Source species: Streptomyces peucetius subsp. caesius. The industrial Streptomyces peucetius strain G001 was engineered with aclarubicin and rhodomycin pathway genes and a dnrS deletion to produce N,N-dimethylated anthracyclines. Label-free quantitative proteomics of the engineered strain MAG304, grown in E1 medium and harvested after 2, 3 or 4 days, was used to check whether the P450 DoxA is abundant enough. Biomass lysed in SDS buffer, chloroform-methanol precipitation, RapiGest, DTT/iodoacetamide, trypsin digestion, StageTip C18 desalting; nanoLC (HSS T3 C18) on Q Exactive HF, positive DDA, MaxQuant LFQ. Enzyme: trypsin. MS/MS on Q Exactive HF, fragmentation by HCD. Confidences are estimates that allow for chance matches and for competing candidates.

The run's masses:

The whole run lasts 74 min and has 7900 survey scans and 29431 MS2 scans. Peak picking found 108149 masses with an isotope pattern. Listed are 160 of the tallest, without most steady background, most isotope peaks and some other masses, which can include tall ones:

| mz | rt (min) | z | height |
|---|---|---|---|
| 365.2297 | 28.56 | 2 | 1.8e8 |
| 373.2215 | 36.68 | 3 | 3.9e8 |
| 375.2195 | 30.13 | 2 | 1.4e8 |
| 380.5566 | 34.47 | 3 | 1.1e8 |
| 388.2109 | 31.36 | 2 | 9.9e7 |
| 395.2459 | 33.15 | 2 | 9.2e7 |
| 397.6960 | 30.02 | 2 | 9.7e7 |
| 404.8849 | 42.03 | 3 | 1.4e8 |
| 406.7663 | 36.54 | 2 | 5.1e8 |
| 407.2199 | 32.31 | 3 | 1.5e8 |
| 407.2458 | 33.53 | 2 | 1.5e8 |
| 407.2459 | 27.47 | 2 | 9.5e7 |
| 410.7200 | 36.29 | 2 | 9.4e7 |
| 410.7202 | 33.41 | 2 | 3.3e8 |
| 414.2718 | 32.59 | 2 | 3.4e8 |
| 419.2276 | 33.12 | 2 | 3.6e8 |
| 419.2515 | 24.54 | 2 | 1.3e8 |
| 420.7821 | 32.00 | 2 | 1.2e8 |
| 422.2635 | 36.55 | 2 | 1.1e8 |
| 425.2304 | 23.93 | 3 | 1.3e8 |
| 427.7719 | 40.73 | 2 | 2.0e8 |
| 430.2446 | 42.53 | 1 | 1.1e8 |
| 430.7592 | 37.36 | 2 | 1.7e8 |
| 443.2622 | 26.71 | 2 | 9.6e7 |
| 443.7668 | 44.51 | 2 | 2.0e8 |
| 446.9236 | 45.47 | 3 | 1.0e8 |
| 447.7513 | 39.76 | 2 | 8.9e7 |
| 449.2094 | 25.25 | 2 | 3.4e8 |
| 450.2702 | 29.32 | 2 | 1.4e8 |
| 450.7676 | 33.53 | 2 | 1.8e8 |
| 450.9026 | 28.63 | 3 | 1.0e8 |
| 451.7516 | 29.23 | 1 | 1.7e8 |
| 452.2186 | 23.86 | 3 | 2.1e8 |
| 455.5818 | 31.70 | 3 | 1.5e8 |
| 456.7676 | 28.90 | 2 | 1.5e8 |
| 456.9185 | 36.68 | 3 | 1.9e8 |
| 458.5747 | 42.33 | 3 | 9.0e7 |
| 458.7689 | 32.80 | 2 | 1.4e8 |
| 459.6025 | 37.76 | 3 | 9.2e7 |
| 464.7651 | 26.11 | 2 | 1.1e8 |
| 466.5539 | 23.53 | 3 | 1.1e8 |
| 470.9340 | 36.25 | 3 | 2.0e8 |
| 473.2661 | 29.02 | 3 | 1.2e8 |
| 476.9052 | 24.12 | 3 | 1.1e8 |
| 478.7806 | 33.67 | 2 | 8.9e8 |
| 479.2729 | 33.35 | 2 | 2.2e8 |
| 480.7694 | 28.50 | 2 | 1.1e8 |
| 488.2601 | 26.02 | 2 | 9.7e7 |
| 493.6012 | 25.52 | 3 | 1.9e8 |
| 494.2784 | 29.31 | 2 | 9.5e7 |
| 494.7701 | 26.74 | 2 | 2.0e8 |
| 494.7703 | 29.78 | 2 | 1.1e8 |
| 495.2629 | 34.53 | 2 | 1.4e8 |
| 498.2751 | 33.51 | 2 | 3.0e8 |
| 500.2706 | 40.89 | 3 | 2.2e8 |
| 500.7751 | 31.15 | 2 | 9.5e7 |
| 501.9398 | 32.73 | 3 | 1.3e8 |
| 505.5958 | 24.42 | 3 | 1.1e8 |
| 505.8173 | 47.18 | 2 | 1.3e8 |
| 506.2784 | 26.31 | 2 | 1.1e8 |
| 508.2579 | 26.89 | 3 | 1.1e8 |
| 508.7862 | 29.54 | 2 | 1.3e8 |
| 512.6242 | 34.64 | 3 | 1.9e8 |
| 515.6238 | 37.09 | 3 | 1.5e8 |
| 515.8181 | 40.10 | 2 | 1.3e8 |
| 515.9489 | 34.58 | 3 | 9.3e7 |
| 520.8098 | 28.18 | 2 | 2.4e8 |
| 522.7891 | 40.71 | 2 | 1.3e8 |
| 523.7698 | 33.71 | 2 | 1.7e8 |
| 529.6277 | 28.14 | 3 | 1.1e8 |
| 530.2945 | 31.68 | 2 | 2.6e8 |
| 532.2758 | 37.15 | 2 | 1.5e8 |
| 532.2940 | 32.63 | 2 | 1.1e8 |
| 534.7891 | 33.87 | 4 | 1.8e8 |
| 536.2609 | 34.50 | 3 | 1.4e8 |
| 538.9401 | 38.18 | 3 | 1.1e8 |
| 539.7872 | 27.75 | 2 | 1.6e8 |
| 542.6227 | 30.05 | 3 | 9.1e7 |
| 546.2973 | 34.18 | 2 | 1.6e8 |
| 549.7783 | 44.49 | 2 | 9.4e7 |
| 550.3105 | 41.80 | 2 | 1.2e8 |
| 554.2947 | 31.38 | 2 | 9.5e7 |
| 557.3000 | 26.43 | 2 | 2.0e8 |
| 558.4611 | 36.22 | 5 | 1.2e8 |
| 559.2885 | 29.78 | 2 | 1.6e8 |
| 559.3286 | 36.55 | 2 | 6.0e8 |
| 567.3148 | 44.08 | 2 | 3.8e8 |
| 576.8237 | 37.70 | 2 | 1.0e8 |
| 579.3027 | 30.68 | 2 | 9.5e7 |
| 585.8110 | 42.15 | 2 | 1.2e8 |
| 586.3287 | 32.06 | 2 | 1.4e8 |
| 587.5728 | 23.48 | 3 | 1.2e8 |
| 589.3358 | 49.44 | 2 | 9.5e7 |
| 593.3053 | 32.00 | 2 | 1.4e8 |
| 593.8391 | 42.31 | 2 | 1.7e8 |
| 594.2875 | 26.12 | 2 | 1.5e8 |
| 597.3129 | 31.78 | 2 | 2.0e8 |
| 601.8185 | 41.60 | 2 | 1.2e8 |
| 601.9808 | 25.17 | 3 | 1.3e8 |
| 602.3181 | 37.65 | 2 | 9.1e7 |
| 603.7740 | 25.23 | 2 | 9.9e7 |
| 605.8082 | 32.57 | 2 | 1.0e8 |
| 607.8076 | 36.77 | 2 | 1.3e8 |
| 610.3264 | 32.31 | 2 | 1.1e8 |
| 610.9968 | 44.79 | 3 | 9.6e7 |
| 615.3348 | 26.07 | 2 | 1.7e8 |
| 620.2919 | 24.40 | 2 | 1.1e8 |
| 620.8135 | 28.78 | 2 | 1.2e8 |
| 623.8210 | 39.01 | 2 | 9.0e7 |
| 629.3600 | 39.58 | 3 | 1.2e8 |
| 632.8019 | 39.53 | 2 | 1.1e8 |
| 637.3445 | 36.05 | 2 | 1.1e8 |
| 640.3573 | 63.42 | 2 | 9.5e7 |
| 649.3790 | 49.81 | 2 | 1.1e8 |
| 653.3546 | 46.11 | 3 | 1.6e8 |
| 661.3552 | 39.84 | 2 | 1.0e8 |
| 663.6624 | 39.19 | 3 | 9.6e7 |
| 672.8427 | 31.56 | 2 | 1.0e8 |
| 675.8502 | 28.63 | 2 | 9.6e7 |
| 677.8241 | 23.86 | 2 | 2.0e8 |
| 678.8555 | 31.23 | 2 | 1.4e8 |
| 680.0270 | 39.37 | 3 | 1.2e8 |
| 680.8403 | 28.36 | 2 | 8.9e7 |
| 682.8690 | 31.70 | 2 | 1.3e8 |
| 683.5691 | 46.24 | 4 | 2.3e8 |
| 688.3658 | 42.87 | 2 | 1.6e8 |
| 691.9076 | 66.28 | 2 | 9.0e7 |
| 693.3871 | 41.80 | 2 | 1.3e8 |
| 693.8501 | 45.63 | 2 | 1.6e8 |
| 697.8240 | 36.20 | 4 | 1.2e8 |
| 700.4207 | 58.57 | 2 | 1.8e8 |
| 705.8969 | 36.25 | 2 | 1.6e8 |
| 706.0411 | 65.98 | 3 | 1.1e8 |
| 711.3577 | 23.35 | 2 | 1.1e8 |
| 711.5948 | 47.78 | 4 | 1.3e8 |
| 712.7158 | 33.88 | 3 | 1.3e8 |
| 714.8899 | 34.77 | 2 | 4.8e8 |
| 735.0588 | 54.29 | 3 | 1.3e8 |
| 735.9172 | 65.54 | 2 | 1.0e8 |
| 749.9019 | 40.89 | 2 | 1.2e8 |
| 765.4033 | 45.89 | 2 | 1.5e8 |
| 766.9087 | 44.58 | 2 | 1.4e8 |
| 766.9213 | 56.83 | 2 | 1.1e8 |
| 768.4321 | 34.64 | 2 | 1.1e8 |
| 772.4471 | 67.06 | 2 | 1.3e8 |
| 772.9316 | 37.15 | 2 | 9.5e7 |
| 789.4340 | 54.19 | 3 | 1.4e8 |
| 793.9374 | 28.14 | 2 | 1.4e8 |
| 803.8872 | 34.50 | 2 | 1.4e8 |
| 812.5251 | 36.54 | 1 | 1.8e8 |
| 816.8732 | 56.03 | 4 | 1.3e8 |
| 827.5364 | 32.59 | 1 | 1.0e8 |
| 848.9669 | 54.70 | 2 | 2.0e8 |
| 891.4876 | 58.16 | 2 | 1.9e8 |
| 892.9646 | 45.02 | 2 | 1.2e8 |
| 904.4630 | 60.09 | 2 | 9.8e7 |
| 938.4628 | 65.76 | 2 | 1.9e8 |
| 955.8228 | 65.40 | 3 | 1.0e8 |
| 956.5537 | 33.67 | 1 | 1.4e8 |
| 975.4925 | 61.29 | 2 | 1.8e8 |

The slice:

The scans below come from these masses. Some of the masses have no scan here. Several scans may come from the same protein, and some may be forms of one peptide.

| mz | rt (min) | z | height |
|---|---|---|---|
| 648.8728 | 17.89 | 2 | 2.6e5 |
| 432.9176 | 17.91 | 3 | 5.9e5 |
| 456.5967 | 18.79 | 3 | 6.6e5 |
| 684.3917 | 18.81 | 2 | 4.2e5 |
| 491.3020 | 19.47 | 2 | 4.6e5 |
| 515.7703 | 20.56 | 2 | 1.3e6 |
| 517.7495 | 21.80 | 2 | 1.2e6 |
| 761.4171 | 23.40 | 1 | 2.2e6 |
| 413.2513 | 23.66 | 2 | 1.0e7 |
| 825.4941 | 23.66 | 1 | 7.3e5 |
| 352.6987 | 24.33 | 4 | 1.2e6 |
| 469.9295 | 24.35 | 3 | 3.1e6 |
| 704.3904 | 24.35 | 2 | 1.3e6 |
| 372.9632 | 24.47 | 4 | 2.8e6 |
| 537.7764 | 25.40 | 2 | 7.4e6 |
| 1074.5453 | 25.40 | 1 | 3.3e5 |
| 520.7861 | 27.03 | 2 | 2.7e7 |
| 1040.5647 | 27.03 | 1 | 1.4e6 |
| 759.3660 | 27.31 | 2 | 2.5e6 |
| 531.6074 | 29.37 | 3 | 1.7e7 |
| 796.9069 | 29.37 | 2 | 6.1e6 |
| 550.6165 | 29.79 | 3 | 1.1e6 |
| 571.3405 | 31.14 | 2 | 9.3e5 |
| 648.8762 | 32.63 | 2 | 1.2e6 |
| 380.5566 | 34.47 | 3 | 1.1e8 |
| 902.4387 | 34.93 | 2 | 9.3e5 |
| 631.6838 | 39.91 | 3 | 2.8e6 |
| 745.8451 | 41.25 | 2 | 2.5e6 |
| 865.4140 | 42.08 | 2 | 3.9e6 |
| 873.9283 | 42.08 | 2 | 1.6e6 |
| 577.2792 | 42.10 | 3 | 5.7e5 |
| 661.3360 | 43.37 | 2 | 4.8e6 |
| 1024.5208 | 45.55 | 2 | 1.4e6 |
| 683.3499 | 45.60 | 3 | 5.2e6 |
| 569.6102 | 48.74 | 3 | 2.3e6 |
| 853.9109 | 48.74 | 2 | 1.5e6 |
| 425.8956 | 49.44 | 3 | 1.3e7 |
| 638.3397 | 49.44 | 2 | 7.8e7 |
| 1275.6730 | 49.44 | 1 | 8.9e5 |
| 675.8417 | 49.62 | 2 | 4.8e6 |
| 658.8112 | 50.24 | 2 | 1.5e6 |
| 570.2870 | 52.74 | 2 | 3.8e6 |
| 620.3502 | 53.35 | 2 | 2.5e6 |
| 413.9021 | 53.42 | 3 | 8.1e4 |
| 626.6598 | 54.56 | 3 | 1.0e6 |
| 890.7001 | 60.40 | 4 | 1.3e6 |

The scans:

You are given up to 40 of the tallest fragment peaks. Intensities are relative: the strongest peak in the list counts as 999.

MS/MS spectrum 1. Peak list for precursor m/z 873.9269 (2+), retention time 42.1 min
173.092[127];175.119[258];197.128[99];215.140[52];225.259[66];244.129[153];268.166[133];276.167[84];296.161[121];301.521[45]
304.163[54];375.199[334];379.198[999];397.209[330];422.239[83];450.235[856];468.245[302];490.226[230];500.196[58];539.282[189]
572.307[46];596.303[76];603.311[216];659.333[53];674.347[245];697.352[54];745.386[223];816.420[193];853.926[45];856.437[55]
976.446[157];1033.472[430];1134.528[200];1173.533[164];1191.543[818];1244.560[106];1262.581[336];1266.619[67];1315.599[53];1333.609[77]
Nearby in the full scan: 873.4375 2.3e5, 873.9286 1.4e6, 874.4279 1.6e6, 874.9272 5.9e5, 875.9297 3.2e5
Candidates, best first:
- QAITAAGTGC[+57.0215]AAALDAER: 99%
Explained peaks: 175.119 (y1); 304.163 (y2); 375.199 (y3); 490.226 (y4); 603.311 (y5); 674.347 (y6); 745.386 (y7); 816.420 (y8); 976.446 (y9); 1033.472 (y10); 1134.528 (y11); 1191.543 (y12); 1262.581 (y13); 1333.609 (y14); 1173.533 (y12-H2O); 1244.560 (y13-H2O); 1315.599 (y14-H2O); 296.161 (b3-NH3); 397.209 (b4-NH3); 468.245 (b5-NH3); 539.282 (b6-NH3); 596.303 (b7-NH3); 697.352 (b8-NH3); 173.092 (int. TA); 197.128 (int. IT-H2O); 215.140 (int. IT); 244.129 (int. TAA)

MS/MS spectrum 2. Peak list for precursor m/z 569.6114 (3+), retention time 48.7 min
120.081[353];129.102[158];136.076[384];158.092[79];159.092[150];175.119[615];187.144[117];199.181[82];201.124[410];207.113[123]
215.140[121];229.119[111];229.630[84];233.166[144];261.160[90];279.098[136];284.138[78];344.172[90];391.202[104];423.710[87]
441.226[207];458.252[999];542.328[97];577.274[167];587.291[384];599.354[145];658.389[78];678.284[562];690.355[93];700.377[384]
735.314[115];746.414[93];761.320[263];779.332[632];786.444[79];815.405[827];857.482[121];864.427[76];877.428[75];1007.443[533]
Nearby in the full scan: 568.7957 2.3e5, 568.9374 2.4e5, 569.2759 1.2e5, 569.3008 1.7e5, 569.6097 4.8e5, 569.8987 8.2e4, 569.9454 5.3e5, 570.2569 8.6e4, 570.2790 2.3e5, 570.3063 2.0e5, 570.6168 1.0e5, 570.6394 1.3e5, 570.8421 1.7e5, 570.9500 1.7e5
Candidates, best first:
- SFRDGDTIDVE[+14.0157]PWR: 50%
- none of these: 50%
Explained peaks: 175.119 (y1); 458.252 (y3); 229.630 (y3++); 700.377 (y5); 815.405 (y6); 678.284 (b6); 779.332 (b7); 1007.443 (b9); 158.092 (y1-NH3); 344.172 (y2-NH3); 441.226 (y3-NH3); 761.320 (b7-H2O); 207.113 (a2); 187.144 (int. TI-CO); 201.124 (int. ID-CO); 215.140 (int. TI); 229.119 (int. ID); 284.138 (int. PW); 120.081 (Imm-F); 159.092 (Imm-W)

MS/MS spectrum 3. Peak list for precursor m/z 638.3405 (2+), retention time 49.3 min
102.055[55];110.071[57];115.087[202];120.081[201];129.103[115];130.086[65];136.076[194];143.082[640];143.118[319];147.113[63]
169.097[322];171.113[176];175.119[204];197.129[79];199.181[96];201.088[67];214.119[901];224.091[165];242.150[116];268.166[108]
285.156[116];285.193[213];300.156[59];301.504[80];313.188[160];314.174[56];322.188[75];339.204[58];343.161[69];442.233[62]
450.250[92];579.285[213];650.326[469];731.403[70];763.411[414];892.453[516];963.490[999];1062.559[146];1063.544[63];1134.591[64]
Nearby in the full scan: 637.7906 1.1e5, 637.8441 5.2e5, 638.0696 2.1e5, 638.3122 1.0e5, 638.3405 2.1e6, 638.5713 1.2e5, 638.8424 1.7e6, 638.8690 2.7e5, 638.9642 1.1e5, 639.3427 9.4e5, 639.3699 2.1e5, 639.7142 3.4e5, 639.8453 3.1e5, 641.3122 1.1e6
Candidates, best first:
- AAAVAELAEQFR: 99%
Explained peaks: 175.119 (y1); 322.188 (y2); 450.250 (y3); 579.285 (y4); 650.326 (y5); 763.411 (y6); 892.453 (y7); 963.490 (y8); 1062.559 (y9); 143.082 (b2); 214.119 (b3); 313.188 (b4); 115.087 (a2); 285.193 (a4); 143.118 (int. AV-CO); 171.113 (int. AV); 201.088 (int. AE); 242.150 (int. AAV); 300.156 (int. VAE); 314.174 (int. AEL); 442.233 (int. LAEQ); 102.055 (Imm-E); 120.081 (Imm-F)

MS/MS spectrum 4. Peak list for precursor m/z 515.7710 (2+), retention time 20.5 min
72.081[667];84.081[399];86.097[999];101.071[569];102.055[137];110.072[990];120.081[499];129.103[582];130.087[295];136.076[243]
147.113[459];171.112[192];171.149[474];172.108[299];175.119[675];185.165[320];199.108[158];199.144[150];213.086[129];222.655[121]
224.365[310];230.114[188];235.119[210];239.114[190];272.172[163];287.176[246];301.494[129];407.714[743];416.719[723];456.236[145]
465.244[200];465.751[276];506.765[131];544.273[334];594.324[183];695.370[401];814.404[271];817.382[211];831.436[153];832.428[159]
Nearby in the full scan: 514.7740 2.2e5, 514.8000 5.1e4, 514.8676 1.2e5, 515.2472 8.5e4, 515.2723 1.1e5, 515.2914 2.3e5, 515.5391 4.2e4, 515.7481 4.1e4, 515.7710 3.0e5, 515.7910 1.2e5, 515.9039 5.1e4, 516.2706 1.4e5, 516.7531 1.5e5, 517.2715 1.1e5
Candidates, best first:
- TPHTVNSFK: 99%
Explained peaks: 147.113 (y1); 594.324 (y5); 695.370 (y6); 832.428 (y7); 416.719 (y7++); 465.244 (y8++); 199.108 (b2); 129.103 (y1-H2O); 130.087 (y1-NH3); 407.714 (y7-H2O++); 456.236 (y8-H2O++); 171.112 (a2); 506.765 (p-H2O++); 235.119 (int. PH); 239.114 (int. HT); 72.081 (Imm-V); 84.081 (Imm-K-NH3); 110.072 (Imm-H); 120.081 (Imm-F)

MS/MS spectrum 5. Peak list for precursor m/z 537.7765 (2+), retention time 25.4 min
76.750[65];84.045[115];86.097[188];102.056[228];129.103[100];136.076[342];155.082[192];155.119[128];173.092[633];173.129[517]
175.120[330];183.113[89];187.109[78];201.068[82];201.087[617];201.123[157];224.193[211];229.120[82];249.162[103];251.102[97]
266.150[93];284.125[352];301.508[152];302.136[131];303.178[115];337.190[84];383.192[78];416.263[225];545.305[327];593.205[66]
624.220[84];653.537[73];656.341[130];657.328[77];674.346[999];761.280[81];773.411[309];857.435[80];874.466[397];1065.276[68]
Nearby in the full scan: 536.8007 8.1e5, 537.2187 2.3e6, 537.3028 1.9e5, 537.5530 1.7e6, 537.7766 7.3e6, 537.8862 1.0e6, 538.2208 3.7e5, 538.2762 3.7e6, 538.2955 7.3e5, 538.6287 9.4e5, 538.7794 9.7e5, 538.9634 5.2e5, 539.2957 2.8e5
Candidates, best first:
- AETVEELQR: 99%
Explained peaks: 175.120 (y1); 303.178 (y2); 416.263 (y3); 545.305 (y4); 674.346 (y5); 773.411 (y6); 874.466 (y7); 201.087 (b2); 302.136 (b3); 656.341 (y5-H2O); 657.328 (y5-NH3); 857.435 (y7-NH3); 284.125 (b3-H2O); 383.192 (b4-H2O); 173.092 (a2); 173.129 (int. TV-CO); 183.113 (int. TV-H2O); 201.123 (int. TV); 229.120 (int. VE); 84.045 (Imm-E-H2O); 86.097 (Imm-L/I); 102.056 (Imm-E)

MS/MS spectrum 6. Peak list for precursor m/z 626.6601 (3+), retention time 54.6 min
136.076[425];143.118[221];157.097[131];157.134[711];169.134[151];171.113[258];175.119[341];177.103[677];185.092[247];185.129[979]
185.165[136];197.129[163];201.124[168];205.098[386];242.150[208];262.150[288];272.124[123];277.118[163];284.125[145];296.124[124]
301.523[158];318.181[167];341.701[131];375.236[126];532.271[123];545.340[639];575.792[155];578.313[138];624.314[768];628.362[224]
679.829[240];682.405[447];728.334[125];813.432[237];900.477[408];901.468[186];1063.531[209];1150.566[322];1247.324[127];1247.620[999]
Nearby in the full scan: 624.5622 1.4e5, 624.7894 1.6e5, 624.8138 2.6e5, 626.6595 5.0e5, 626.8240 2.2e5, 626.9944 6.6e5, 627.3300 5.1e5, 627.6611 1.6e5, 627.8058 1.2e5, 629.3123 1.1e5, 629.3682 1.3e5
Candidates, best first:
- IAIGFEPSYSMHGLISR: 99%
Explained peaks: 175.119 (y1); 262.150 (y2); 375.236 (y3); 545.340 (y5); 682.405 (y6); 341.701 (y6++); 813.432 (y7); 900.477 (y8); 1063.531 (y9); 532.271 (y9++); 1150.566 (y10); 575.792 (y10++); 1247.620 (y11); 624.314 (y11++); 185.129 (b2); 679.829 (y12-H2O++); 157.134 (a2); 143.118 (int. IG-CO); 157.097 (int. PS-CO); 171.113 (int. IG); 177.103 (int. GF-CO); 185.092 (int. PS); 201.124 (int. IS); 205.098 (int. GF); 242.150 (int. AIG); 277.118 (int. FE); 318.181 (int. IGF); 136.076 (Imm-Y)

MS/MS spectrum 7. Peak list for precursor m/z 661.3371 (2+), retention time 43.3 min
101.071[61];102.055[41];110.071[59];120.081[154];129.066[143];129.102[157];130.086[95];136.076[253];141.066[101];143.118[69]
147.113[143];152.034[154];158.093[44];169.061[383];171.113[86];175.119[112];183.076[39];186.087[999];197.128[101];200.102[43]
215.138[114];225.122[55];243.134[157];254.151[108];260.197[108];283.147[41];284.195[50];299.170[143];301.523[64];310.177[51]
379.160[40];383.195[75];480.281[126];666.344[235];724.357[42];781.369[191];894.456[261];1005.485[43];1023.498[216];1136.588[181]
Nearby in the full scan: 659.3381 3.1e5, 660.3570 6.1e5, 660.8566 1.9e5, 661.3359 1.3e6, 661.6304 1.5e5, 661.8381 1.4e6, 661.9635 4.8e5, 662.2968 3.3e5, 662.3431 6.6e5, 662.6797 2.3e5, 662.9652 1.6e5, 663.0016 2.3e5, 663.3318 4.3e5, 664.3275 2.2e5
Candidates, best first:
- GQLELDGEGYLK: 99%
Explained peaks: 147.113 (y1); 260.197 (y2); 480.281 (y4); 666.344 (y6); 781.369 (y7); 894.456 (y8); 1023.498 (y9); 1136.588 (y10); 186.087 (b2); 299.170 (b3); 129.102 (y1-H2O); 130.086 (y1-NH3); 1005.485 (y9-H2O); 169.061 (b2-NH3); 158.093 (a2); 215.138 (int. LE-CO); 225.122 (int. LE-H2O); 243.134 (int. LE); 101.071 (Imm-Q); 102.055 (Imm-E); 136.076 (Imm-Y)

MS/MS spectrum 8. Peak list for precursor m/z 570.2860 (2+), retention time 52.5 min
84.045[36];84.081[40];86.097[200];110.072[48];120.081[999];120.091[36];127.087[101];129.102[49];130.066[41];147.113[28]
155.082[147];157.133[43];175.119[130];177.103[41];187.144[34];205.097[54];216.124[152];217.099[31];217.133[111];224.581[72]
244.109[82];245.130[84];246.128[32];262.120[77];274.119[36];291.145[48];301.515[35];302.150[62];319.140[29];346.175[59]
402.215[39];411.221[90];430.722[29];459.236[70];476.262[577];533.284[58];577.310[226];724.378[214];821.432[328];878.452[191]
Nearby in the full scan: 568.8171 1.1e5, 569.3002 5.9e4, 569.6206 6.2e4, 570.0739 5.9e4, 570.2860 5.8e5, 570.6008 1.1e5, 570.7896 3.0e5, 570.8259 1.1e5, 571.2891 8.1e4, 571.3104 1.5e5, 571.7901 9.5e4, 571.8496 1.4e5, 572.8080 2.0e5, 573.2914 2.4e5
Candidates, best first:
- GGFGPFTPGFR: 99%
Explained peaks: 175.119 (y1); 476.262 (y4); 577.310 (y5); 724.378 (y6); 821.432 (y7); 411.221 (y7++); 878.452 (y8); 262.120 (b3); 319.140 (b4); 459.236 (y4-NH3); 402.215 (y7-H2O++); 430.722 (y8-H2O++); 244.109 (b3-H2O); 291.145 (a4); 127.087 (int. GP-CO); 155.082 (int. GP); 177.103 (int. GF-CO); 205.097 (int. GF); 217.133 (int. PF-CO); 245.130 (int. PF); 302.150 (int. FGP); 346.175 (int. PFT); 120.081 (Imm-F)

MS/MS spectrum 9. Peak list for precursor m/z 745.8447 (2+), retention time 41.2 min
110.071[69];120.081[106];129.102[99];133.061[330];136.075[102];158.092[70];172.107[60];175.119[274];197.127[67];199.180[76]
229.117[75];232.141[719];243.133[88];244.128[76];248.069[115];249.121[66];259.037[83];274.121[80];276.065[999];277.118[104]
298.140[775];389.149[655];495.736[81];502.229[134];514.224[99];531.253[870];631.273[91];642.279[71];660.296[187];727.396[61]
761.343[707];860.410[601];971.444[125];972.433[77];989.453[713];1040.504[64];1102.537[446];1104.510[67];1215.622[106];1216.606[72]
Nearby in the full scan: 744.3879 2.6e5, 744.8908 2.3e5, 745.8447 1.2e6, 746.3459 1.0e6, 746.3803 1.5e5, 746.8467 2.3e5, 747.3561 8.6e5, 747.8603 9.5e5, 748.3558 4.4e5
Candidates, best first:
- DC[+57.0215]LLEVTEPSDGR: 99%
Explained peaks: 175.119 (y1); 232.141 (y2); 531.253 (y5); 660.296 (y6); 761.343 (y7); 860.410 (y8); 989.453 (y9); 1102.537 (y10); 1215.622 (y11); 276.065 (b2); 389.149 (b3); 502.229 (b4); 631.273 (b5); 158.092 (y1-NH3); 514.224 (y5-NH3); 642.279 (y6-H2O); 971.444 (y9-H2O); 972.433 (y9-NH3); 248.069 (a2); 229.117 (int. EV); 243.133 (int. LE); 274.121 (int. C[+57.0215]L)

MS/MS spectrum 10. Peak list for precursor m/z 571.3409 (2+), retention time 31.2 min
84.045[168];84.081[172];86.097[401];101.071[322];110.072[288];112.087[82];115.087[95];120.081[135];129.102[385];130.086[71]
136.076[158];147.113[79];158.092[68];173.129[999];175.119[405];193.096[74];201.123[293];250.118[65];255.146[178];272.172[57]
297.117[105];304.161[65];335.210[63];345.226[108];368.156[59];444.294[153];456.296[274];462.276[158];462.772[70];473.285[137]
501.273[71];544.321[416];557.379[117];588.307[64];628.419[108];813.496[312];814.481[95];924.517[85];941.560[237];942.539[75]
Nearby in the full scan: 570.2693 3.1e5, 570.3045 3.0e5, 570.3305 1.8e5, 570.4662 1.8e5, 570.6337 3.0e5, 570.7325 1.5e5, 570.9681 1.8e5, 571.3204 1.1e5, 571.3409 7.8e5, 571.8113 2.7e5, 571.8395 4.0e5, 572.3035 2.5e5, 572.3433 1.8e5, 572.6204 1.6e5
Candidates, best first:
- TVQGQALVVAR: 99%
Explained peaks: 175.119 (y1); 345.226 (y3); 444.294 (y4); 557.379 (y5); 628.419 (y6); 813.496 (y8); 941.560 (y9); 201.123 (b2); 158.092 (y1-NH3); 462.772 (y9-NH3++); 173.129 (a2); 84.045 (Imm-Q-NH3); 86.097 (Imm-L/I); 101.071 (Imm-Q); 112.087 (Imm-R-NH3)

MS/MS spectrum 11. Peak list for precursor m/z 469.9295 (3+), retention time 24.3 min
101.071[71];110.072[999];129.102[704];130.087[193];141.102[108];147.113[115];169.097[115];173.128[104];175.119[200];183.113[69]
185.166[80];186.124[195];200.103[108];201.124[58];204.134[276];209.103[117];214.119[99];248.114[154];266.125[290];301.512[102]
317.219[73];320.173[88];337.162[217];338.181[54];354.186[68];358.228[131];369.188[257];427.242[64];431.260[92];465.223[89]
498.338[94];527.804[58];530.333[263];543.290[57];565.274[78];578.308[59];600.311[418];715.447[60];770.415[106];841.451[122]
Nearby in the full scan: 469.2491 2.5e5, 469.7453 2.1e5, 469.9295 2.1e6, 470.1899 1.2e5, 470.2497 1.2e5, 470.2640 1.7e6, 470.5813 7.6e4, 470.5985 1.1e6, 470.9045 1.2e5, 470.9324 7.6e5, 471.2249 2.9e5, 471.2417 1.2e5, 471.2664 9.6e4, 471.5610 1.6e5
Candidates, best first:
- GAHAQLDGKVNIGK: 99%
Explained peaks: 147.113 (y1); 204.134 (y2); 317.219 (y3); 431.260 (y4); 530.333 (y5); 715.447 (y7); 358.228 (y7++); 427.242 (y12+++); 266.125 (b3); 337.162 (b4); 465.223 (b5); 578.308 (b6); 129.102 (y1-H2O); 130.087 (y1-NH3); 186.124 (y2-H2O); 527.804 (y10-NH3++); 248.114 (b3-H2O); 101.071 (a2); 200.103 (int. AQ); 209.103 (int. AH); 214.119 (int. VN); 110.072 (Imm-H)

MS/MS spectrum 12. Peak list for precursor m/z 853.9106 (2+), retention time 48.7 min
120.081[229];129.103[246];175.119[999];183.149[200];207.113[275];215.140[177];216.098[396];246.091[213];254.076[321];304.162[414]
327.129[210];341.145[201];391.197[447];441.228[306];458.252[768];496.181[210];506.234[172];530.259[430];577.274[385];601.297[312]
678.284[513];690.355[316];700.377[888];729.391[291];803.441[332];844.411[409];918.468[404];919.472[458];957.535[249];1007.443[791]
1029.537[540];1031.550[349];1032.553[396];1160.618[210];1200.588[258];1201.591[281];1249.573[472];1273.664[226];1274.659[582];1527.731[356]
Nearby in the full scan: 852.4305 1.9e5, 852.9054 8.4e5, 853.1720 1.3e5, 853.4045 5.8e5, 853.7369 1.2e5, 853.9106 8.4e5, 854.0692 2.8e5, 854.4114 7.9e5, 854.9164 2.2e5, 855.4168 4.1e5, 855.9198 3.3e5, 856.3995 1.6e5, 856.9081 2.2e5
Candidates, best first:
- SFRDGDTIDVE[+14.0157]PWR: 40%
- none of these: 60%
Explained peaks: 175.119 (y1); 458.252 (y3); 700.377 (y5); 1029.537 (y8); 1201.591 (y10); 601.297 (y10++); 506.234 (b4); 678.284 (b6); 1007.443 (b9); 1249.573 (b11); 441.228 (y3-NH3); 207.113 (a2); 215.140 (int. TI); 120.081 (Imm-F)

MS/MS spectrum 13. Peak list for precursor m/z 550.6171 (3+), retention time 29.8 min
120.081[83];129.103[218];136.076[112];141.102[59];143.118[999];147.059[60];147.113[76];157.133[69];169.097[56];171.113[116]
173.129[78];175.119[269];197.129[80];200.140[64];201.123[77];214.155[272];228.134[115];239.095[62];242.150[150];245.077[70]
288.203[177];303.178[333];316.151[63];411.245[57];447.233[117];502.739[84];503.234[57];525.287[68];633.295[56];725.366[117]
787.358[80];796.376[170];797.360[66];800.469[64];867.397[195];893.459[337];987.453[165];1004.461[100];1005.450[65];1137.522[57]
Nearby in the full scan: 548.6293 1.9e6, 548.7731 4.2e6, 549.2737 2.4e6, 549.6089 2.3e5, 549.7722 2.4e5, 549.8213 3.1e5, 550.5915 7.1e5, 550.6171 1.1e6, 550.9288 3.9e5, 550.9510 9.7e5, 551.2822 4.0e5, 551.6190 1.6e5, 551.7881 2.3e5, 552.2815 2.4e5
Candidates, best first:
- [+57.0215]-LAASLDEPAAENHVR: 85%
- none of these: 15%
Explained peaks: 175.119 (y1); 411.245 (y3); 525.287 (y4); 725.366 (y6); 893.459 (y8); 447.233 (y8++); 1137.522 (y10); 171.113 (b1); 242.150 (b2); 503.234 (y9-NH3++); 143.118 (a1); 214.155 (a2); 141.102 (int. PA-CO); 169.097 (int. PA); 173.129 (int. SL-CO); 201.123 (int. SL); 245.077 (int. DE); 316.151 (int. SLD)

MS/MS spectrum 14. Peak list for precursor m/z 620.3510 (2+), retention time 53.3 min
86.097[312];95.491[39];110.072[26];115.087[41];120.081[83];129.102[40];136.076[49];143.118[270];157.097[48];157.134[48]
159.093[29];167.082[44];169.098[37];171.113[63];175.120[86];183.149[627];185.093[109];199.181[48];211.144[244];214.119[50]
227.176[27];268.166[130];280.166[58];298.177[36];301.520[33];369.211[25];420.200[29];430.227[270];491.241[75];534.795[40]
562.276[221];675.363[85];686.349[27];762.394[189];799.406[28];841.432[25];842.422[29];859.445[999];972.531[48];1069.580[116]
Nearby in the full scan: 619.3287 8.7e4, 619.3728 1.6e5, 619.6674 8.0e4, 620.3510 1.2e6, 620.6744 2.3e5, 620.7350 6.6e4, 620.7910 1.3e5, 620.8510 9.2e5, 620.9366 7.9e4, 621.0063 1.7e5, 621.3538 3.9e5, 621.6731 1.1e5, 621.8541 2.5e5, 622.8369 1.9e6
Candidates, best first:
- GIPLPSIAAMNR: 99%
Explained peaks: 175.120 (y1); 420.200 (y3); 491.241 (y4); 562.276 (y5); 675.363 (y6); 762.394 (y7); 859.445 (y8); 430.227 (y8++); 972.531 (y9); 1069.580 (y10); 171.113 (b2); 268.166 (b3); 841.432 (y8-H2O); 842.422 (y8-NH3); 143.118 (a2); 157.097 (int. PS-CO); 167.082 (int. PS-H2O); 183.149 (int. IP-CO); 185.093 (int. PS); 211.144 (int. IP); 280.166 (int. LPS-H2O); 298.177 (int. LPS); 369.211 (int. PSIA); 86.097 (Imm-L/I)

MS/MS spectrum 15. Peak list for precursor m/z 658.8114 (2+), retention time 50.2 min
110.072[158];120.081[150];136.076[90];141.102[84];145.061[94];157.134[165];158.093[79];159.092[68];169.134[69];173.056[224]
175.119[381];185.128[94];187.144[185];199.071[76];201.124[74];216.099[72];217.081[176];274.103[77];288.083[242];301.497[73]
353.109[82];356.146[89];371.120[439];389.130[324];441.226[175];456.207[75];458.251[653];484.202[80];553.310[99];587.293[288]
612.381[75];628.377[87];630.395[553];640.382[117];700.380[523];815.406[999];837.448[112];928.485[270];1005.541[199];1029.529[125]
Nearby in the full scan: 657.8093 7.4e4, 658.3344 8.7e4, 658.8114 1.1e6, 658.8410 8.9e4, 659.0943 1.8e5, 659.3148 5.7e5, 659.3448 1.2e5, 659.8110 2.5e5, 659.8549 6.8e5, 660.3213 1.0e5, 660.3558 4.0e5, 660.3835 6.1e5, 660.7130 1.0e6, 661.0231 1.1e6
Candidates, best first:
- DGDTID[+14.0157]VEPWR: 30%
- DGDTIDVE[+14.0157]PWR: 25%
- none of these: 45%
These differ only in where the modification sits.
Explained peaks for the leading candidate: 175.119 (y1); 458.251 (y3); 587.293 (y4); 815.406 (y6); 928.485 (y7); 1029.529 (y8); 173.056 (b2); 288.083 (b3); 389.130 (b4); 158.093 (y1-NH3); 441.226 (y3-NH3); 371.120 (b4-H2O); 484.202 (b5-H2O); 145.061 (a2); 199.071 (int. DT-H2O); 217.081 (int. DT); 274.103 (int. GDT); 159.092 (Imm-W)

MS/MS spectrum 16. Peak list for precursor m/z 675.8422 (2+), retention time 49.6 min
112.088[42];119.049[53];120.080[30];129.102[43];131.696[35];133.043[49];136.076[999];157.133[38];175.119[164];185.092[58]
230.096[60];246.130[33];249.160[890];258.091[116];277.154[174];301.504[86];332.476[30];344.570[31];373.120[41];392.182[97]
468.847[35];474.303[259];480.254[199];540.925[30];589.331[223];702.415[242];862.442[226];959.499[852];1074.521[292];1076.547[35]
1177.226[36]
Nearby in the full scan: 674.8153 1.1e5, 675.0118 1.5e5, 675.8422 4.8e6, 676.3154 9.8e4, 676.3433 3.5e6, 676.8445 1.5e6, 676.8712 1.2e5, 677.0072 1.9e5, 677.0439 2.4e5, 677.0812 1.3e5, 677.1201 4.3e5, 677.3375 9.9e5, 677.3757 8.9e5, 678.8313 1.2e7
Candidates, best first:
- YIDPC[+57.0215]IDSLVR: 99%
Explained peaks: 175.119 (y1); 474.303 (y4); 589.331 (y5); 702.415 (y6); 862.442 (y7); 959.499 (y8); 480.254 (y8++); 1074.521 (y9); 277.154 (b2); 392.182 (b3); 249.160 (a2); 230.096 (int. PC[+57.0215]-CO); 258.091 (int. PC[+57.0215]); 373.120 (int. DPC[+57.0215]); 112.088 (Imm-R-NH3); 133.043 (Imm-C(cam)); 136.076 (Imm-Y)

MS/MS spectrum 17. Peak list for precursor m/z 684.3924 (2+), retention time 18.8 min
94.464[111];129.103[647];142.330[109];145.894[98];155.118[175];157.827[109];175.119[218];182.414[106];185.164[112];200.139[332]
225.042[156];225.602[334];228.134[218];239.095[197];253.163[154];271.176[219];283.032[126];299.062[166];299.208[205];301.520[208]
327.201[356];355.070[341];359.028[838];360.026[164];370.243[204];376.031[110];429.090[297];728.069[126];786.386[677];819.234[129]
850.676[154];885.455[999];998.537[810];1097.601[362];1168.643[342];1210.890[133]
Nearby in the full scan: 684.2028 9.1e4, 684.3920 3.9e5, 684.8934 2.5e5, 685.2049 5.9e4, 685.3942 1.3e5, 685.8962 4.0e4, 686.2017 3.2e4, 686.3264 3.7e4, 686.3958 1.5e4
Candidates, best first:
- AKAVIVTTGSQHR: 99%
Explained peaks: 175.119 (y1); 786.386 (y7); 885.455 (y8); 998.537 (y9); 1097.601 (y10); 1168.643 (y11); 200.139 (b2); 271.176 (b3); 370.243 (b4); 253.163 (b3-H2O); 299.208 (int. KAV)

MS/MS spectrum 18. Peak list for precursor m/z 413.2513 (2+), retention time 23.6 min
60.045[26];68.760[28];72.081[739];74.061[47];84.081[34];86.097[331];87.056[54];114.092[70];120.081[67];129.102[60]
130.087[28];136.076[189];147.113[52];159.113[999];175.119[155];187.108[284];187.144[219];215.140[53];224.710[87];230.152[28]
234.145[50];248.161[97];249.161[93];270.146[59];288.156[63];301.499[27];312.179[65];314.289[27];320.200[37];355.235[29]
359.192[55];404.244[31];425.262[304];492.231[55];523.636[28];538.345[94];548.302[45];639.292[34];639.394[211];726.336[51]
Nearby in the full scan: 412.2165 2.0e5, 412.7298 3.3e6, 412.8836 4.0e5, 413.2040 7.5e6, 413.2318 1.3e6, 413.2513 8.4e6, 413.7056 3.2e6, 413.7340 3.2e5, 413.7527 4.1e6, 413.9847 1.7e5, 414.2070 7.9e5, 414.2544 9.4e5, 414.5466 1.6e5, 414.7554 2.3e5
Candidates, best first:
- SVTIIHR: 99%
Explained peaks: 175.119 (y1); 312.179 (y2); 425.262 (y3); 538.345 (y4); 639.394 (y5); 320.200 (y5++); 187.108 (b2); 288.156 (b3); 270.146 (b3-H2O); 60.045 (a1); 159.113 (a2); 404.244 (p-H2O++); 187.144 (int. TI-CO); 215.140 (int. TI); 72.081 (Imm-V); 74.061 (Imm-T); 86.097 (Imm-L/I)

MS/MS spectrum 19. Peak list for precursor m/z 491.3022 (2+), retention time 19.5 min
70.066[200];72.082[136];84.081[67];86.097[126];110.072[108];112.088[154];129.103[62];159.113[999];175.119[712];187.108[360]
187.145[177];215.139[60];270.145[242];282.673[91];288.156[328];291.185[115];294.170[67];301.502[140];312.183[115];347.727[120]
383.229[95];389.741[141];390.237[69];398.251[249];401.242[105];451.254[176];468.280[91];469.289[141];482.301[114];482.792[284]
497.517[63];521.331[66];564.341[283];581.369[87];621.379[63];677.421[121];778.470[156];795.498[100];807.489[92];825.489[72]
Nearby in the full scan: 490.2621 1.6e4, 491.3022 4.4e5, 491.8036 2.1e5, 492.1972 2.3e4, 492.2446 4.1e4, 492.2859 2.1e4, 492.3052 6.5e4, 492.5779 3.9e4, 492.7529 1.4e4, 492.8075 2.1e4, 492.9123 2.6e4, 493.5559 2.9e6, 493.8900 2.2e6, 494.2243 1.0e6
Relative to scan 18, this peptide measures about 156.10 Da heavier. The peaks in common include that scan's b2, b3 and y1. Shifted by that mass, divided by the ion's charge: scan 18's y2 to 468.280 (y3 here), y3 to 581.369 (y4 here), y5 to 795.498 (y6 here), y5++ to 398.251 (y6++ here).
Candidates, best first:
- SVTIIHRR: 99%
Explained peaks: 175.119 (y1); 468.280 (y3); 581.369 (y4); 291.185 (y4++); 347.727 (y5++); 795.498 (y6); 398.251 (y6++); 187.108 (b2); 288.156 (b3); 401.242 (b4); 807.489 (b7); 451.254 (y3-NH3); 564.341 (y4-NH3); 282.673 (y4-NH3++); 677.421 (y5-NH3); 778.470 (y6-NH3); 389.741 (y6-NH3++); 270.145 (b3-H2O); 383.229 (b4-H2O); 159.113 (a2); 482.301 (p-H2O++); 482.792 (p-NH3++); 187.145 (int. TI-CO); 215.139 (int. TI); 294.170 (int. HR); 72.082 (Imm-V); 86.097 (Imm-L/I); 110.072 (Imm-H); 112.088 (Imm-R-NH3)

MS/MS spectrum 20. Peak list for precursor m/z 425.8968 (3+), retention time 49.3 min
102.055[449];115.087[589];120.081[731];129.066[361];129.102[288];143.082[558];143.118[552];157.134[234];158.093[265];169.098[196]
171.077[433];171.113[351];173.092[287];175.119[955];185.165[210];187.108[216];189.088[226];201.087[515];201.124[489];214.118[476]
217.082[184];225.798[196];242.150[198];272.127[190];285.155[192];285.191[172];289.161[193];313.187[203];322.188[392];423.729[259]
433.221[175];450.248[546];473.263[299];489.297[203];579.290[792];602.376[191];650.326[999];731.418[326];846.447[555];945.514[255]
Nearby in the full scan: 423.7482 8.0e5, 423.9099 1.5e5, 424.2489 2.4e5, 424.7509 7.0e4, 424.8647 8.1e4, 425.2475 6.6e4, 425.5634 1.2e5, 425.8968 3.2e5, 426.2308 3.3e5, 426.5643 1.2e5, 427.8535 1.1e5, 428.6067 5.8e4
The same neutral mass as scan 3, in a different charge state and at about the same time. The peaks in common include that scan's b2, b3, b4, y1, y2, y3, y4 and y5.
Candidates, best first:
- AAAVAELAEQFR: 99%
Explained peaks: 175.119 (y1); 322.188 (y2); 450.248 (y3); 579.290 (y4); 650.326 (y5); 143.082 (b2); 214.118 (b3); 313.187 (b4); 158.093 (y1-NH3); 433.221 (y3-NH3); 115.087 (a2); 285.191 (a4); 143.118 (int. AV-CO); 171.113 (int. AV); 173.092 (int. AE-CO); 201.087 (int. AE); 242.150 (int. AAV); 102.055 (Imm-E); 120.081 (Imm-F)

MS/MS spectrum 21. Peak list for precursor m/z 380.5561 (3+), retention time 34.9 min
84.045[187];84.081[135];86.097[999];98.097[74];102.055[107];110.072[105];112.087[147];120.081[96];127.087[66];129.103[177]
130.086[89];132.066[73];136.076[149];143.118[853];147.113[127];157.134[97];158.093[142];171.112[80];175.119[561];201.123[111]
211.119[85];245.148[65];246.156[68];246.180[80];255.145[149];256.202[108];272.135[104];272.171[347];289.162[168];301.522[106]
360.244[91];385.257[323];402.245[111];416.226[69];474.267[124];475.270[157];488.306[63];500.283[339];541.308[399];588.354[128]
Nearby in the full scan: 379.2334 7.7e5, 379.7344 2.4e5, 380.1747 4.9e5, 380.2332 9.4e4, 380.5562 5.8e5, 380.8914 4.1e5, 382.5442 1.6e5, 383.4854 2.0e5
Candidates, best first: unidentified

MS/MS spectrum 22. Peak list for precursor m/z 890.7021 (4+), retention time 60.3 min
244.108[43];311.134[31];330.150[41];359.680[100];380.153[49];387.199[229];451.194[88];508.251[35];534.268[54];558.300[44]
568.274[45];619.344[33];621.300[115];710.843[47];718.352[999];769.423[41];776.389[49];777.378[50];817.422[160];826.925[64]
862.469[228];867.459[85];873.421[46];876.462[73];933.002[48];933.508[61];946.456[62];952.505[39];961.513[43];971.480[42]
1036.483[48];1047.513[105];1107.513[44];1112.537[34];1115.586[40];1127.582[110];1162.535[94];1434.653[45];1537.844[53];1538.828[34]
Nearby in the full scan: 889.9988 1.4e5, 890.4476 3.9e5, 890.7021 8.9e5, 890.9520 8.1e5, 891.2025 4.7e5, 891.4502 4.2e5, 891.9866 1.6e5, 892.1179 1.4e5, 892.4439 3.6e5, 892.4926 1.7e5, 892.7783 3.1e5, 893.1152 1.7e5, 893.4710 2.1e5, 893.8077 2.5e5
Candidates, best first:
- MPTAGTDALLRPGAQATVIGW[+15.9949]GNTDTEVPSFPDR as its M+2 isotope: 90%
Explained peaks: 387.199 (y3); 534.268 (y4); 621.300 (y5); 718.352 (y6); 359.680 (y6++); 817.422 (y7); 946.456 (y8); 1047.513 (y9); 1162.535 (y10); 1434.653 (y13); 330.150 (b3); 971.480 (b10); 1127.582 (b11); 826.925 (b17++); 876.462 (b18++); 933.002 (b19++); 961.513 (b20++); 867.459 (b18-H2O++); 952.505 (b20-H2O++); 933.508 (b19++ M+1)

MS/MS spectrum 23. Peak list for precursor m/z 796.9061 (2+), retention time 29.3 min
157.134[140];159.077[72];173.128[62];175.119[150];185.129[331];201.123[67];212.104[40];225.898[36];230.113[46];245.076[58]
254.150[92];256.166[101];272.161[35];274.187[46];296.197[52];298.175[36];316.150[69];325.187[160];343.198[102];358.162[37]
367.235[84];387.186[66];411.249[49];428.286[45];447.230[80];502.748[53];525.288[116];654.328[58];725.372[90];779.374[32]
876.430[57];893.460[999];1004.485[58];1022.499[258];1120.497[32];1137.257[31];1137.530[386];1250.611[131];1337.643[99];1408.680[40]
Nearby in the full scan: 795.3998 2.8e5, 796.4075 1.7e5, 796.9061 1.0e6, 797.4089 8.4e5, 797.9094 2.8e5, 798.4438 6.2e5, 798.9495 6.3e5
Compared with scan 13, the neutral mass is about 57.03 Da lighter. The peaks in common include scan 13's y1, y3, y4, y6, y8, y8++ and y10.
Candidates, best first:
- LAASLDEPAAENHVR: 99%
Explained peaks: 175.119 (y1); 274.187 (y2); 411.249 (y3); 525.288 (y4); 654.328 (y5); 725.372 (y6); 893.460 (y8); 447.230 (y8++); 1022.499 (y9); 1137.530 (y10); 1250.611 (y11); 1337.643 (y12); 1408.680 (y13); 185.129 (b2); 256.166 (b3); 343.198 (b4); 779.374 (y7-NH3); 876.430 (y8-NH3); 1004.485 (y9-H2O); 502.748 (y9-H2O++); 1120.497 (y10-NH3); 325.187 (b4-H2O); 157.134 (a2); 159.077 (int. AS); 173.128 (int. SL-CO); 201.123 (int. SL); 212.104 (int. AAS-H2O); 230.113 (int. AAS); 245.076 (int. DE); 254.150 (int. ASL-H2O); 272.161 (int. ASL); 316.150 (int. SLD); 358.162 (int. LDE); 387.186 (int. ASLD)

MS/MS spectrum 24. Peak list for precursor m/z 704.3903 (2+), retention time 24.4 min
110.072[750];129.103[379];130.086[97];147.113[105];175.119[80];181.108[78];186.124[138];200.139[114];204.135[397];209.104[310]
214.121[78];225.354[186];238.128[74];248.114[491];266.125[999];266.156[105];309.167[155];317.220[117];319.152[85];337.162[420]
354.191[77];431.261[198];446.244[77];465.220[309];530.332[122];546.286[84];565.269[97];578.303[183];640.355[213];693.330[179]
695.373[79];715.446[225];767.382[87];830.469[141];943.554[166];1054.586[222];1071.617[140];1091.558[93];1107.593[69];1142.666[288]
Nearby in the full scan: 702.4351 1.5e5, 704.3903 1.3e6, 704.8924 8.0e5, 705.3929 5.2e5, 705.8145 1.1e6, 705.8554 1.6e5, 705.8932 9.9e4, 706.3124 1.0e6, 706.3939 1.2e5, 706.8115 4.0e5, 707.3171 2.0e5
Same neutral mass as scan 11, at another charge and at about the same time. Shared peaks include that scan's b5, b6, y1, y2, y3, y4, y5 and y7.
Candidates, best first:
- GAHAQLDGKVNIGK: 99%
Explained peaks: 147.113 (y1); 204.135 (y2); 317.220 (y3); 431.261 (y4); 530.332 (y5); 715.446 (y7); 830.469 (y8); 943.554 (y9); 1071.617 (y10); 1142.666 (y11); 640.355 (y12++); 266.125 (b3); 337.162 (b4); 465.220 (b5); 578.303 (b6); 693.330 (b7); 1091.558 (b11); 546.286 (b11++); 129.103 (y1-H2O); 130.086 (y1-NH3); 186.124 (y2-H2O); 1054.586 (y10-NH3); 248.114 (b3-H2O); 319.152 (b4-H2O); 238.128 (a3); 309.167 (a4); 181.108 (int. AH-CO); 209.104 (int. AH); 214.121 (int. VN); 110.072 (Imm-H)

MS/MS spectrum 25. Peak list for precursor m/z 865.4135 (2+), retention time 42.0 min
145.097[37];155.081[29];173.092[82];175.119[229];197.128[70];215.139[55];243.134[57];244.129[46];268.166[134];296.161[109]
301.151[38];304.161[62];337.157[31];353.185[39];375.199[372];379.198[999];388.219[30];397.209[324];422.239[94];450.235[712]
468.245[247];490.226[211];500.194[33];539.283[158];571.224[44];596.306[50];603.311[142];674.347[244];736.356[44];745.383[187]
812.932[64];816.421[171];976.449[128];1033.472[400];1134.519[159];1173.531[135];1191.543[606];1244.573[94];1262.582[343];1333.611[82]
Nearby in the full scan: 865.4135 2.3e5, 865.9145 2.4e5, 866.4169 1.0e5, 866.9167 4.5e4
Compared with scan 1, the neutral mass is about 17.03 Da lighter. Shared peaks include scan 1's y7, y8, y9, y10, y11, y12, y13 and y14.
Candidates, best first:
- [-17.0265]-QAITAAGTGC[+57.0215]AAALDAER: 99%
Explained peaks: 175.119 (y1); 304.161 (y2); 375.199 (y3); 490.226 (y4); 603.311 (y5); 674.347 (y6); 745.383 (y7); 816.421 (y8); 976.449 (y9); 1033.472 (y10); 1134.519 (y11); 1191.543 (y12); 1262.582 (y13); 1333.611 (y14); 296.161 (b3); 397.209 (b4); 468.245 (b5); 539.283 (b6); 596.306 (b7); 1173.531 (y12-H2O); 1244.573 (y13-H2O); 379.198 (b4-H2O); 450.235 (b5-H2O); 736.356 (b9-H2O); 155.081 (a2); 268.166 (a3); 145.097 (int. TA-CO); 173.092 (int. TA); 197.128 (int. IT-H2O); 215.139 (int. IT); 244.129 (int. TAA); 301.151 (int. TAAG)

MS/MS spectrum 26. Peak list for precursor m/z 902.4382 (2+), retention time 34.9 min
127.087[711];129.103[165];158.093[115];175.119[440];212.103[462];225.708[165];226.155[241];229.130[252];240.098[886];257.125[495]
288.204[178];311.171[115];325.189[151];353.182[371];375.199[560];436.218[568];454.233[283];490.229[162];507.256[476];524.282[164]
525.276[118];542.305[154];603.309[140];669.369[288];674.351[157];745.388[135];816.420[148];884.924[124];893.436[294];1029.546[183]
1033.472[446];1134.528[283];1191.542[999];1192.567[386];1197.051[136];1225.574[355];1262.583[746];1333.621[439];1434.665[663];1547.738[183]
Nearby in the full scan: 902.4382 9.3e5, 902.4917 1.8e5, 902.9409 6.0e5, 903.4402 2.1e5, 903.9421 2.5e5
Candidates, best first: no confident match

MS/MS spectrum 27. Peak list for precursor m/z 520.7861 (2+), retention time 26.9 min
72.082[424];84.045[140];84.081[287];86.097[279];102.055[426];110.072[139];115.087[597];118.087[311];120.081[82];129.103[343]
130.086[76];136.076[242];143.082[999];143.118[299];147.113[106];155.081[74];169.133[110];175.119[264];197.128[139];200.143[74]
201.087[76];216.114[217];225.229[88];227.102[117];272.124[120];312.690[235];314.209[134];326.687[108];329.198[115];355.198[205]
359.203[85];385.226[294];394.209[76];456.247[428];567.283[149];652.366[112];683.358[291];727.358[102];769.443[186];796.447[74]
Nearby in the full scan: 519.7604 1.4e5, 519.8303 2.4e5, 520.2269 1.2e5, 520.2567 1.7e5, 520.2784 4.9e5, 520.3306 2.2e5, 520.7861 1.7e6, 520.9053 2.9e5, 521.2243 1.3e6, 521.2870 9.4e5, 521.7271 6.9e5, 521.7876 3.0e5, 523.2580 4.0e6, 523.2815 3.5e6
Candidates, best first:
- AAEPEKTPVV: 90%
Explained peaks: 118.087 (y1); 314.209 (y3); 769.443 (y7); 385.226 (y7++); 143.082 (b2); 272.124 (b3); 727.358 (b7); 115.087 (a2); 355.198 (int. PEK); 456.247 (int. PEKT); 652.366 (int. PEKTPV); 72.082 (Imm-V); 84.045 (Imm-E-H2O); 84.081 (Imm-K-NH3); 102.055 (Imm-E)

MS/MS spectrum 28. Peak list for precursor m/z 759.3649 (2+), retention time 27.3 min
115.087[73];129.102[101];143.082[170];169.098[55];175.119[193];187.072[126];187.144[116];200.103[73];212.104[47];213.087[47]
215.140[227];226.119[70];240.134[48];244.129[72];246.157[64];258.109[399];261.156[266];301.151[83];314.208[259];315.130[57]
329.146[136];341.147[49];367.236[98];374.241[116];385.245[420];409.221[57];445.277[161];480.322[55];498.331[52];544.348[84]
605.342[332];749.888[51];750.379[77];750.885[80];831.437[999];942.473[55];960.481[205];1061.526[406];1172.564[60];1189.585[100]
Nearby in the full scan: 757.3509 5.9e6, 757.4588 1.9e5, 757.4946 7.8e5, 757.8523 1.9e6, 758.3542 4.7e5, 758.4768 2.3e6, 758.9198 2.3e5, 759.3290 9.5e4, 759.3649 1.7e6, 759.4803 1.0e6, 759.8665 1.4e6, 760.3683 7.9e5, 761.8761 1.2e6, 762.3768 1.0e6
Candidates, best first:
- AADAQTEPEPVYAR: 99%
Explained peaks: 175.119 (y1); 246.157 (y2); 409.221 (y3); 605.342 (y5); 831.437 (y7); 960.481 (y8); 1061.526 (y9); 1189.585 (y10); 143.082 (b2); 258.109 (b3); 329.146 (b4); 942.473 (y8-H2O); 1172.564 (y10-NH3); 115.087 (a2); 301.151 (a4); 187.072 (int. AD); 200.103 (int. AQ); 315.130 (int. DAQ)

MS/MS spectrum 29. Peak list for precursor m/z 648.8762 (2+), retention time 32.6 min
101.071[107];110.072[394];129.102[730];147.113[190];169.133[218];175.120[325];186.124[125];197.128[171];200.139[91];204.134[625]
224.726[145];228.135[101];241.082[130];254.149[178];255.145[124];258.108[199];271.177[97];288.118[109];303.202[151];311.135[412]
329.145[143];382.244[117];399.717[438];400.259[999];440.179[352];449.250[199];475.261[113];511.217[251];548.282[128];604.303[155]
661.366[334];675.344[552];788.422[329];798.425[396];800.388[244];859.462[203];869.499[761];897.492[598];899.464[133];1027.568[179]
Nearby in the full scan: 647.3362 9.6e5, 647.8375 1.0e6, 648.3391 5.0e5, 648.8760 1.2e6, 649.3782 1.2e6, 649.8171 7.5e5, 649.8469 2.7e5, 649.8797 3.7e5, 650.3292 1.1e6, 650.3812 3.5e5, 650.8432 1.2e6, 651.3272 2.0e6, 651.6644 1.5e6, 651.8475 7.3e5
Candidates, best first: no peptide assigned

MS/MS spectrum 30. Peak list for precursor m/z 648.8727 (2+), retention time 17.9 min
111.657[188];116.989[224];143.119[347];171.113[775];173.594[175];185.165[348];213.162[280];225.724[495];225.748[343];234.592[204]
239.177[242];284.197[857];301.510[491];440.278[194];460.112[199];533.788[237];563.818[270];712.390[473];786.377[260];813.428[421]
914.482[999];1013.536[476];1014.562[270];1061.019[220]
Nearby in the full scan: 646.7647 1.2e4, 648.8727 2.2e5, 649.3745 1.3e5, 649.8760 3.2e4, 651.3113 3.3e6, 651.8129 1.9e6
Candidates, best first:
- AVIVTTGSQHRK: 99%
Explained peaks: 440.278 (y3); 712.390 (y6); 813.428 (y7); 914.482 (y8); 1013.536 (y9); 563.818 (y10++); 171.113 (b2); 284.197 (b3); 143.119 (a2)

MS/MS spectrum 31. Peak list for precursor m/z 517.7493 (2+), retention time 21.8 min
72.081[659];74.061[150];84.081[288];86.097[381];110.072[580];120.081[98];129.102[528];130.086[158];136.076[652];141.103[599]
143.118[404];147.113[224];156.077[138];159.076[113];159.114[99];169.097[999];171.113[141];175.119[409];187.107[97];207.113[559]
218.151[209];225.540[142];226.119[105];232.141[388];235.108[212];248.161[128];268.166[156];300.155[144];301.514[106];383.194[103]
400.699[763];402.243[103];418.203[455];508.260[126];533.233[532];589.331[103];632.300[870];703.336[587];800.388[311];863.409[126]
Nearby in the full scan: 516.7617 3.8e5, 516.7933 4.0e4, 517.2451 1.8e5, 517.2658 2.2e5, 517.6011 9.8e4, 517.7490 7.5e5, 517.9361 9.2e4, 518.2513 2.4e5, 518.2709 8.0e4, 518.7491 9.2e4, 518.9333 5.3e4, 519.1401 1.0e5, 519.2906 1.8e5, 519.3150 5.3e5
Candidates, best first:
- YAPAVDGEGR: 99%
Explained peaks: 175.119 (y1); 232.141 (y2); 418.203 (y4); 533.233 (y5); 632.300 (y6); 703.336 (y7); 800.388 (y8); 400.699 (y8++); 235.108 (b2); 207.113 (a2); 141.103 (int. AP-CO); 143.118 (int. AV-CO); 169.097 (int. AP); 171.113 (int. AV); 268.166 (int. PAV); 383.194 (int. PAVD); 72.081 (Imm-V); 136.076 (Imm-Y)

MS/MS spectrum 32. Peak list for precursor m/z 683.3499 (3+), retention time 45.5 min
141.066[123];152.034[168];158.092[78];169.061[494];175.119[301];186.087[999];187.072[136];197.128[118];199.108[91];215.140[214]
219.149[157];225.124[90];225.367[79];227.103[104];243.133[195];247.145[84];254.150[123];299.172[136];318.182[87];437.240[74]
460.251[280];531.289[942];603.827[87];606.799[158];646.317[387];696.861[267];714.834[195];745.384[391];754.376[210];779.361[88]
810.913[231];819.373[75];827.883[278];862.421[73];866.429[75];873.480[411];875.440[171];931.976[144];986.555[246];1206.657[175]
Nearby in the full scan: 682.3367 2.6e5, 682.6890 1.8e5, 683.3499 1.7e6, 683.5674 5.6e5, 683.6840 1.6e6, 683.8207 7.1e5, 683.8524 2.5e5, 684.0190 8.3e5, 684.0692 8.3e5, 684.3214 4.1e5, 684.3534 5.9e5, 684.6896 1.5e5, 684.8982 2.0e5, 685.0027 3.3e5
Compared with scan 7, the neutral mass is about 726.37 Da heavier. The peaks in common include scan 7's b2 and b3. Shifted by that mass: that scan's y1 to 873.480 (y8 here), y2 to 986.555 (y9 here), y4 to 1206.657 (y11 here).
Candidates, best first:
- GQLELDGEGYLKVDAPSTR: 99%
Explained peaks: 175.119 (y1); 460.251 (y4); 531.289 (y5); 646.317 (y6); 745.384 (y7); 873.480 (y8); 437.240 (y8++); 986.555 (y9); 1206.657 (y11); 603.827 (y11++); 696.861 (y13++); 754.376 (y14++); 810.913 (y15++); 875.440 (y16++); 931.976 (y17++); 186.087 (b2); 299.172 (b3); 866.429 (y16-H2O++); 169.061 (b2-NH3); 158.092 (a2); 187.072 (int. GE); 215.140 (int. LE-CO); 225.124 (int. LE-H2O); 243.133 (int. LE)

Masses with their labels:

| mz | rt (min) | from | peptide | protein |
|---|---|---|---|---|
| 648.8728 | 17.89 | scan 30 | AVIVTTGSQHRK | trxB |
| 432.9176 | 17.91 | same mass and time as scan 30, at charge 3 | AVIVTTGSQHRK | trxB |
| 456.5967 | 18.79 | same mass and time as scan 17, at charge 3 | AKAVIVTTGSQHR | trxB |
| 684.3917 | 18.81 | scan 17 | AKAVIVTTGSQHR | trxB |
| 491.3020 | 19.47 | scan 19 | SVTIIHRR | trxB |
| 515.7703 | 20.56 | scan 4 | TPHTVNSFK | Peptidylprolyl isomerase (A0ABY6I294) |
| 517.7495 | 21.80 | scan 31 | YAPAVDGEGR | - |
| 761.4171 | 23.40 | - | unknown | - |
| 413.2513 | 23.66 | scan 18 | SVTIIHR | trxB |
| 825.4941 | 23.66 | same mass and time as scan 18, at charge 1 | SVTIIHR | trxB |
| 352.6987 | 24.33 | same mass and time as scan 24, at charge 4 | GAHAQLDGKVNIGK | - |
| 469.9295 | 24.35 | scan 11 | GAHAQLDGKVNIGK | - |
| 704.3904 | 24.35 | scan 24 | GAHAQLDGKVNIGK | - |
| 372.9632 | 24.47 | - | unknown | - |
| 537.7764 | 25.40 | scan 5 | AETVEELQR | - |
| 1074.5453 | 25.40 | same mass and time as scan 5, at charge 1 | AETVEELQR | - |
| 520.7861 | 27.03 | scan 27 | AAEPEKTPVV | trxB |
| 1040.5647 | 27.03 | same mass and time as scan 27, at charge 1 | AAEPEKTPVV | trxB |
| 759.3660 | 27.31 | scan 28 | AADAQTEPEPVYAR | - |
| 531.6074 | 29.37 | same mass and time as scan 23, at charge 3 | LAASLDEPAAENHVR | - |
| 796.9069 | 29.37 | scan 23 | LAASLDEPAAENHVR | - |
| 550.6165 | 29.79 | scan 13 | [+57.0215]-LAASLDEPAAENHVR | - |
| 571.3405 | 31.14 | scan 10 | TVQGQALVVAR | - |
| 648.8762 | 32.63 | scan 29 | unknown | - |
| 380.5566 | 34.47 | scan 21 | unknown | - |
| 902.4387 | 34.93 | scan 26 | unknown | - |
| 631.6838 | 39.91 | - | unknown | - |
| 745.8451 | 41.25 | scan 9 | DC[+57.0215]LLEVTEPSDGR | - |
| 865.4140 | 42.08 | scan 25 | [-17.0265]-QAITAAGTGC[+57.0215]AAALDAER | trxB |
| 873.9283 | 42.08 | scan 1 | QAITAAGTGC[+57.0215]AAALDAER | trxB |
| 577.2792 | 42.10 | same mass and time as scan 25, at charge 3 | [-17.0265]-QAITAAGTGC[+57.0215]AAALDAER | trxB |
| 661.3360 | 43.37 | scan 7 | GQLELDGEGYLK | trxB |
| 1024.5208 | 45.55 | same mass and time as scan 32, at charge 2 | GQLELDGEGYLKVDAPSTR | trxB |
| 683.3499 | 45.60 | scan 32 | GQLELDGEGYLKVDAPSTR | trxB |
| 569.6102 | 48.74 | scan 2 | SFRDGDTIDVE[+14.0157]PWR (uncertain) | Succinate dehydrogenase/fumarate reductase iron-sulfur subunit (A0ABY6IIG3), if the peptide is right |
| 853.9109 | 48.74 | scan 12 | SFRDGDTIDVE[+14.0157]PWR (only a guess) | Succinate dehydrogenase/fumarate reductase iron-sulfur subunit (A0ABY6IIG3), if the peptide is right |
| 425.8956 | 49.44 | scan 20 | AAAVAELAEQFR | - |
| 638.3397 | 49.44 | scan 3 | AAAVAELAEQFR | - |
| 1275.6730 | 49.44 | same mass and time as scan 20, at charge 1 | AAAVAELAEQFR | - |
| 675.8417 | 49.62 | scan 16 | YIDPC[+57.0215]IDSLVR | - |
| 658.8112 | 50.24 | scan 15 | DGDTID[+14.0157]VEPWR (only a guess) | Succinate dehydrogenase/fumarate reductase iron-sulfur subunit (A0ABY6IIG3), if the peptide is right |
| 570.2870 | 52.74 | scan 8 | GGFGPFTPGFR | - |
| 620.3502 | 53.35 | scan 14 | GIPLPSIAAMNR | Succinate dehydrogenase/fumarate reductase iron-sulfur subunit (A0ABY6IIG3) |
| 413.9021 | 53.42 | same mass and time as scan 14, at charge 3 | GIPLPSIAAMNR | Succinate dehydrogenase/fumarate reductase iron-sulfur subunit (A0ABY6IIG3) |
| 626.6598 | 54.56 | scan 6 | IAIGFEPSYSMHGLISR | - |
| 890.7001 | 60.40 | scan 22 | MPTAGTDALLRPGAQATVIGW[+15.9949]GNTDTEVPSFPDR as its M+2 isotope | - |

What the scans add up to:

- Scans 1, 7, 17, 18, 19, 25, 27, 30 and 32: 8 peptides of Thioredoxin reductase (trxB, A0ABY6I8M1). These scans cover residues 106-119, 171-178, 250-268, 287-304 and 315-324 of its 324 residues.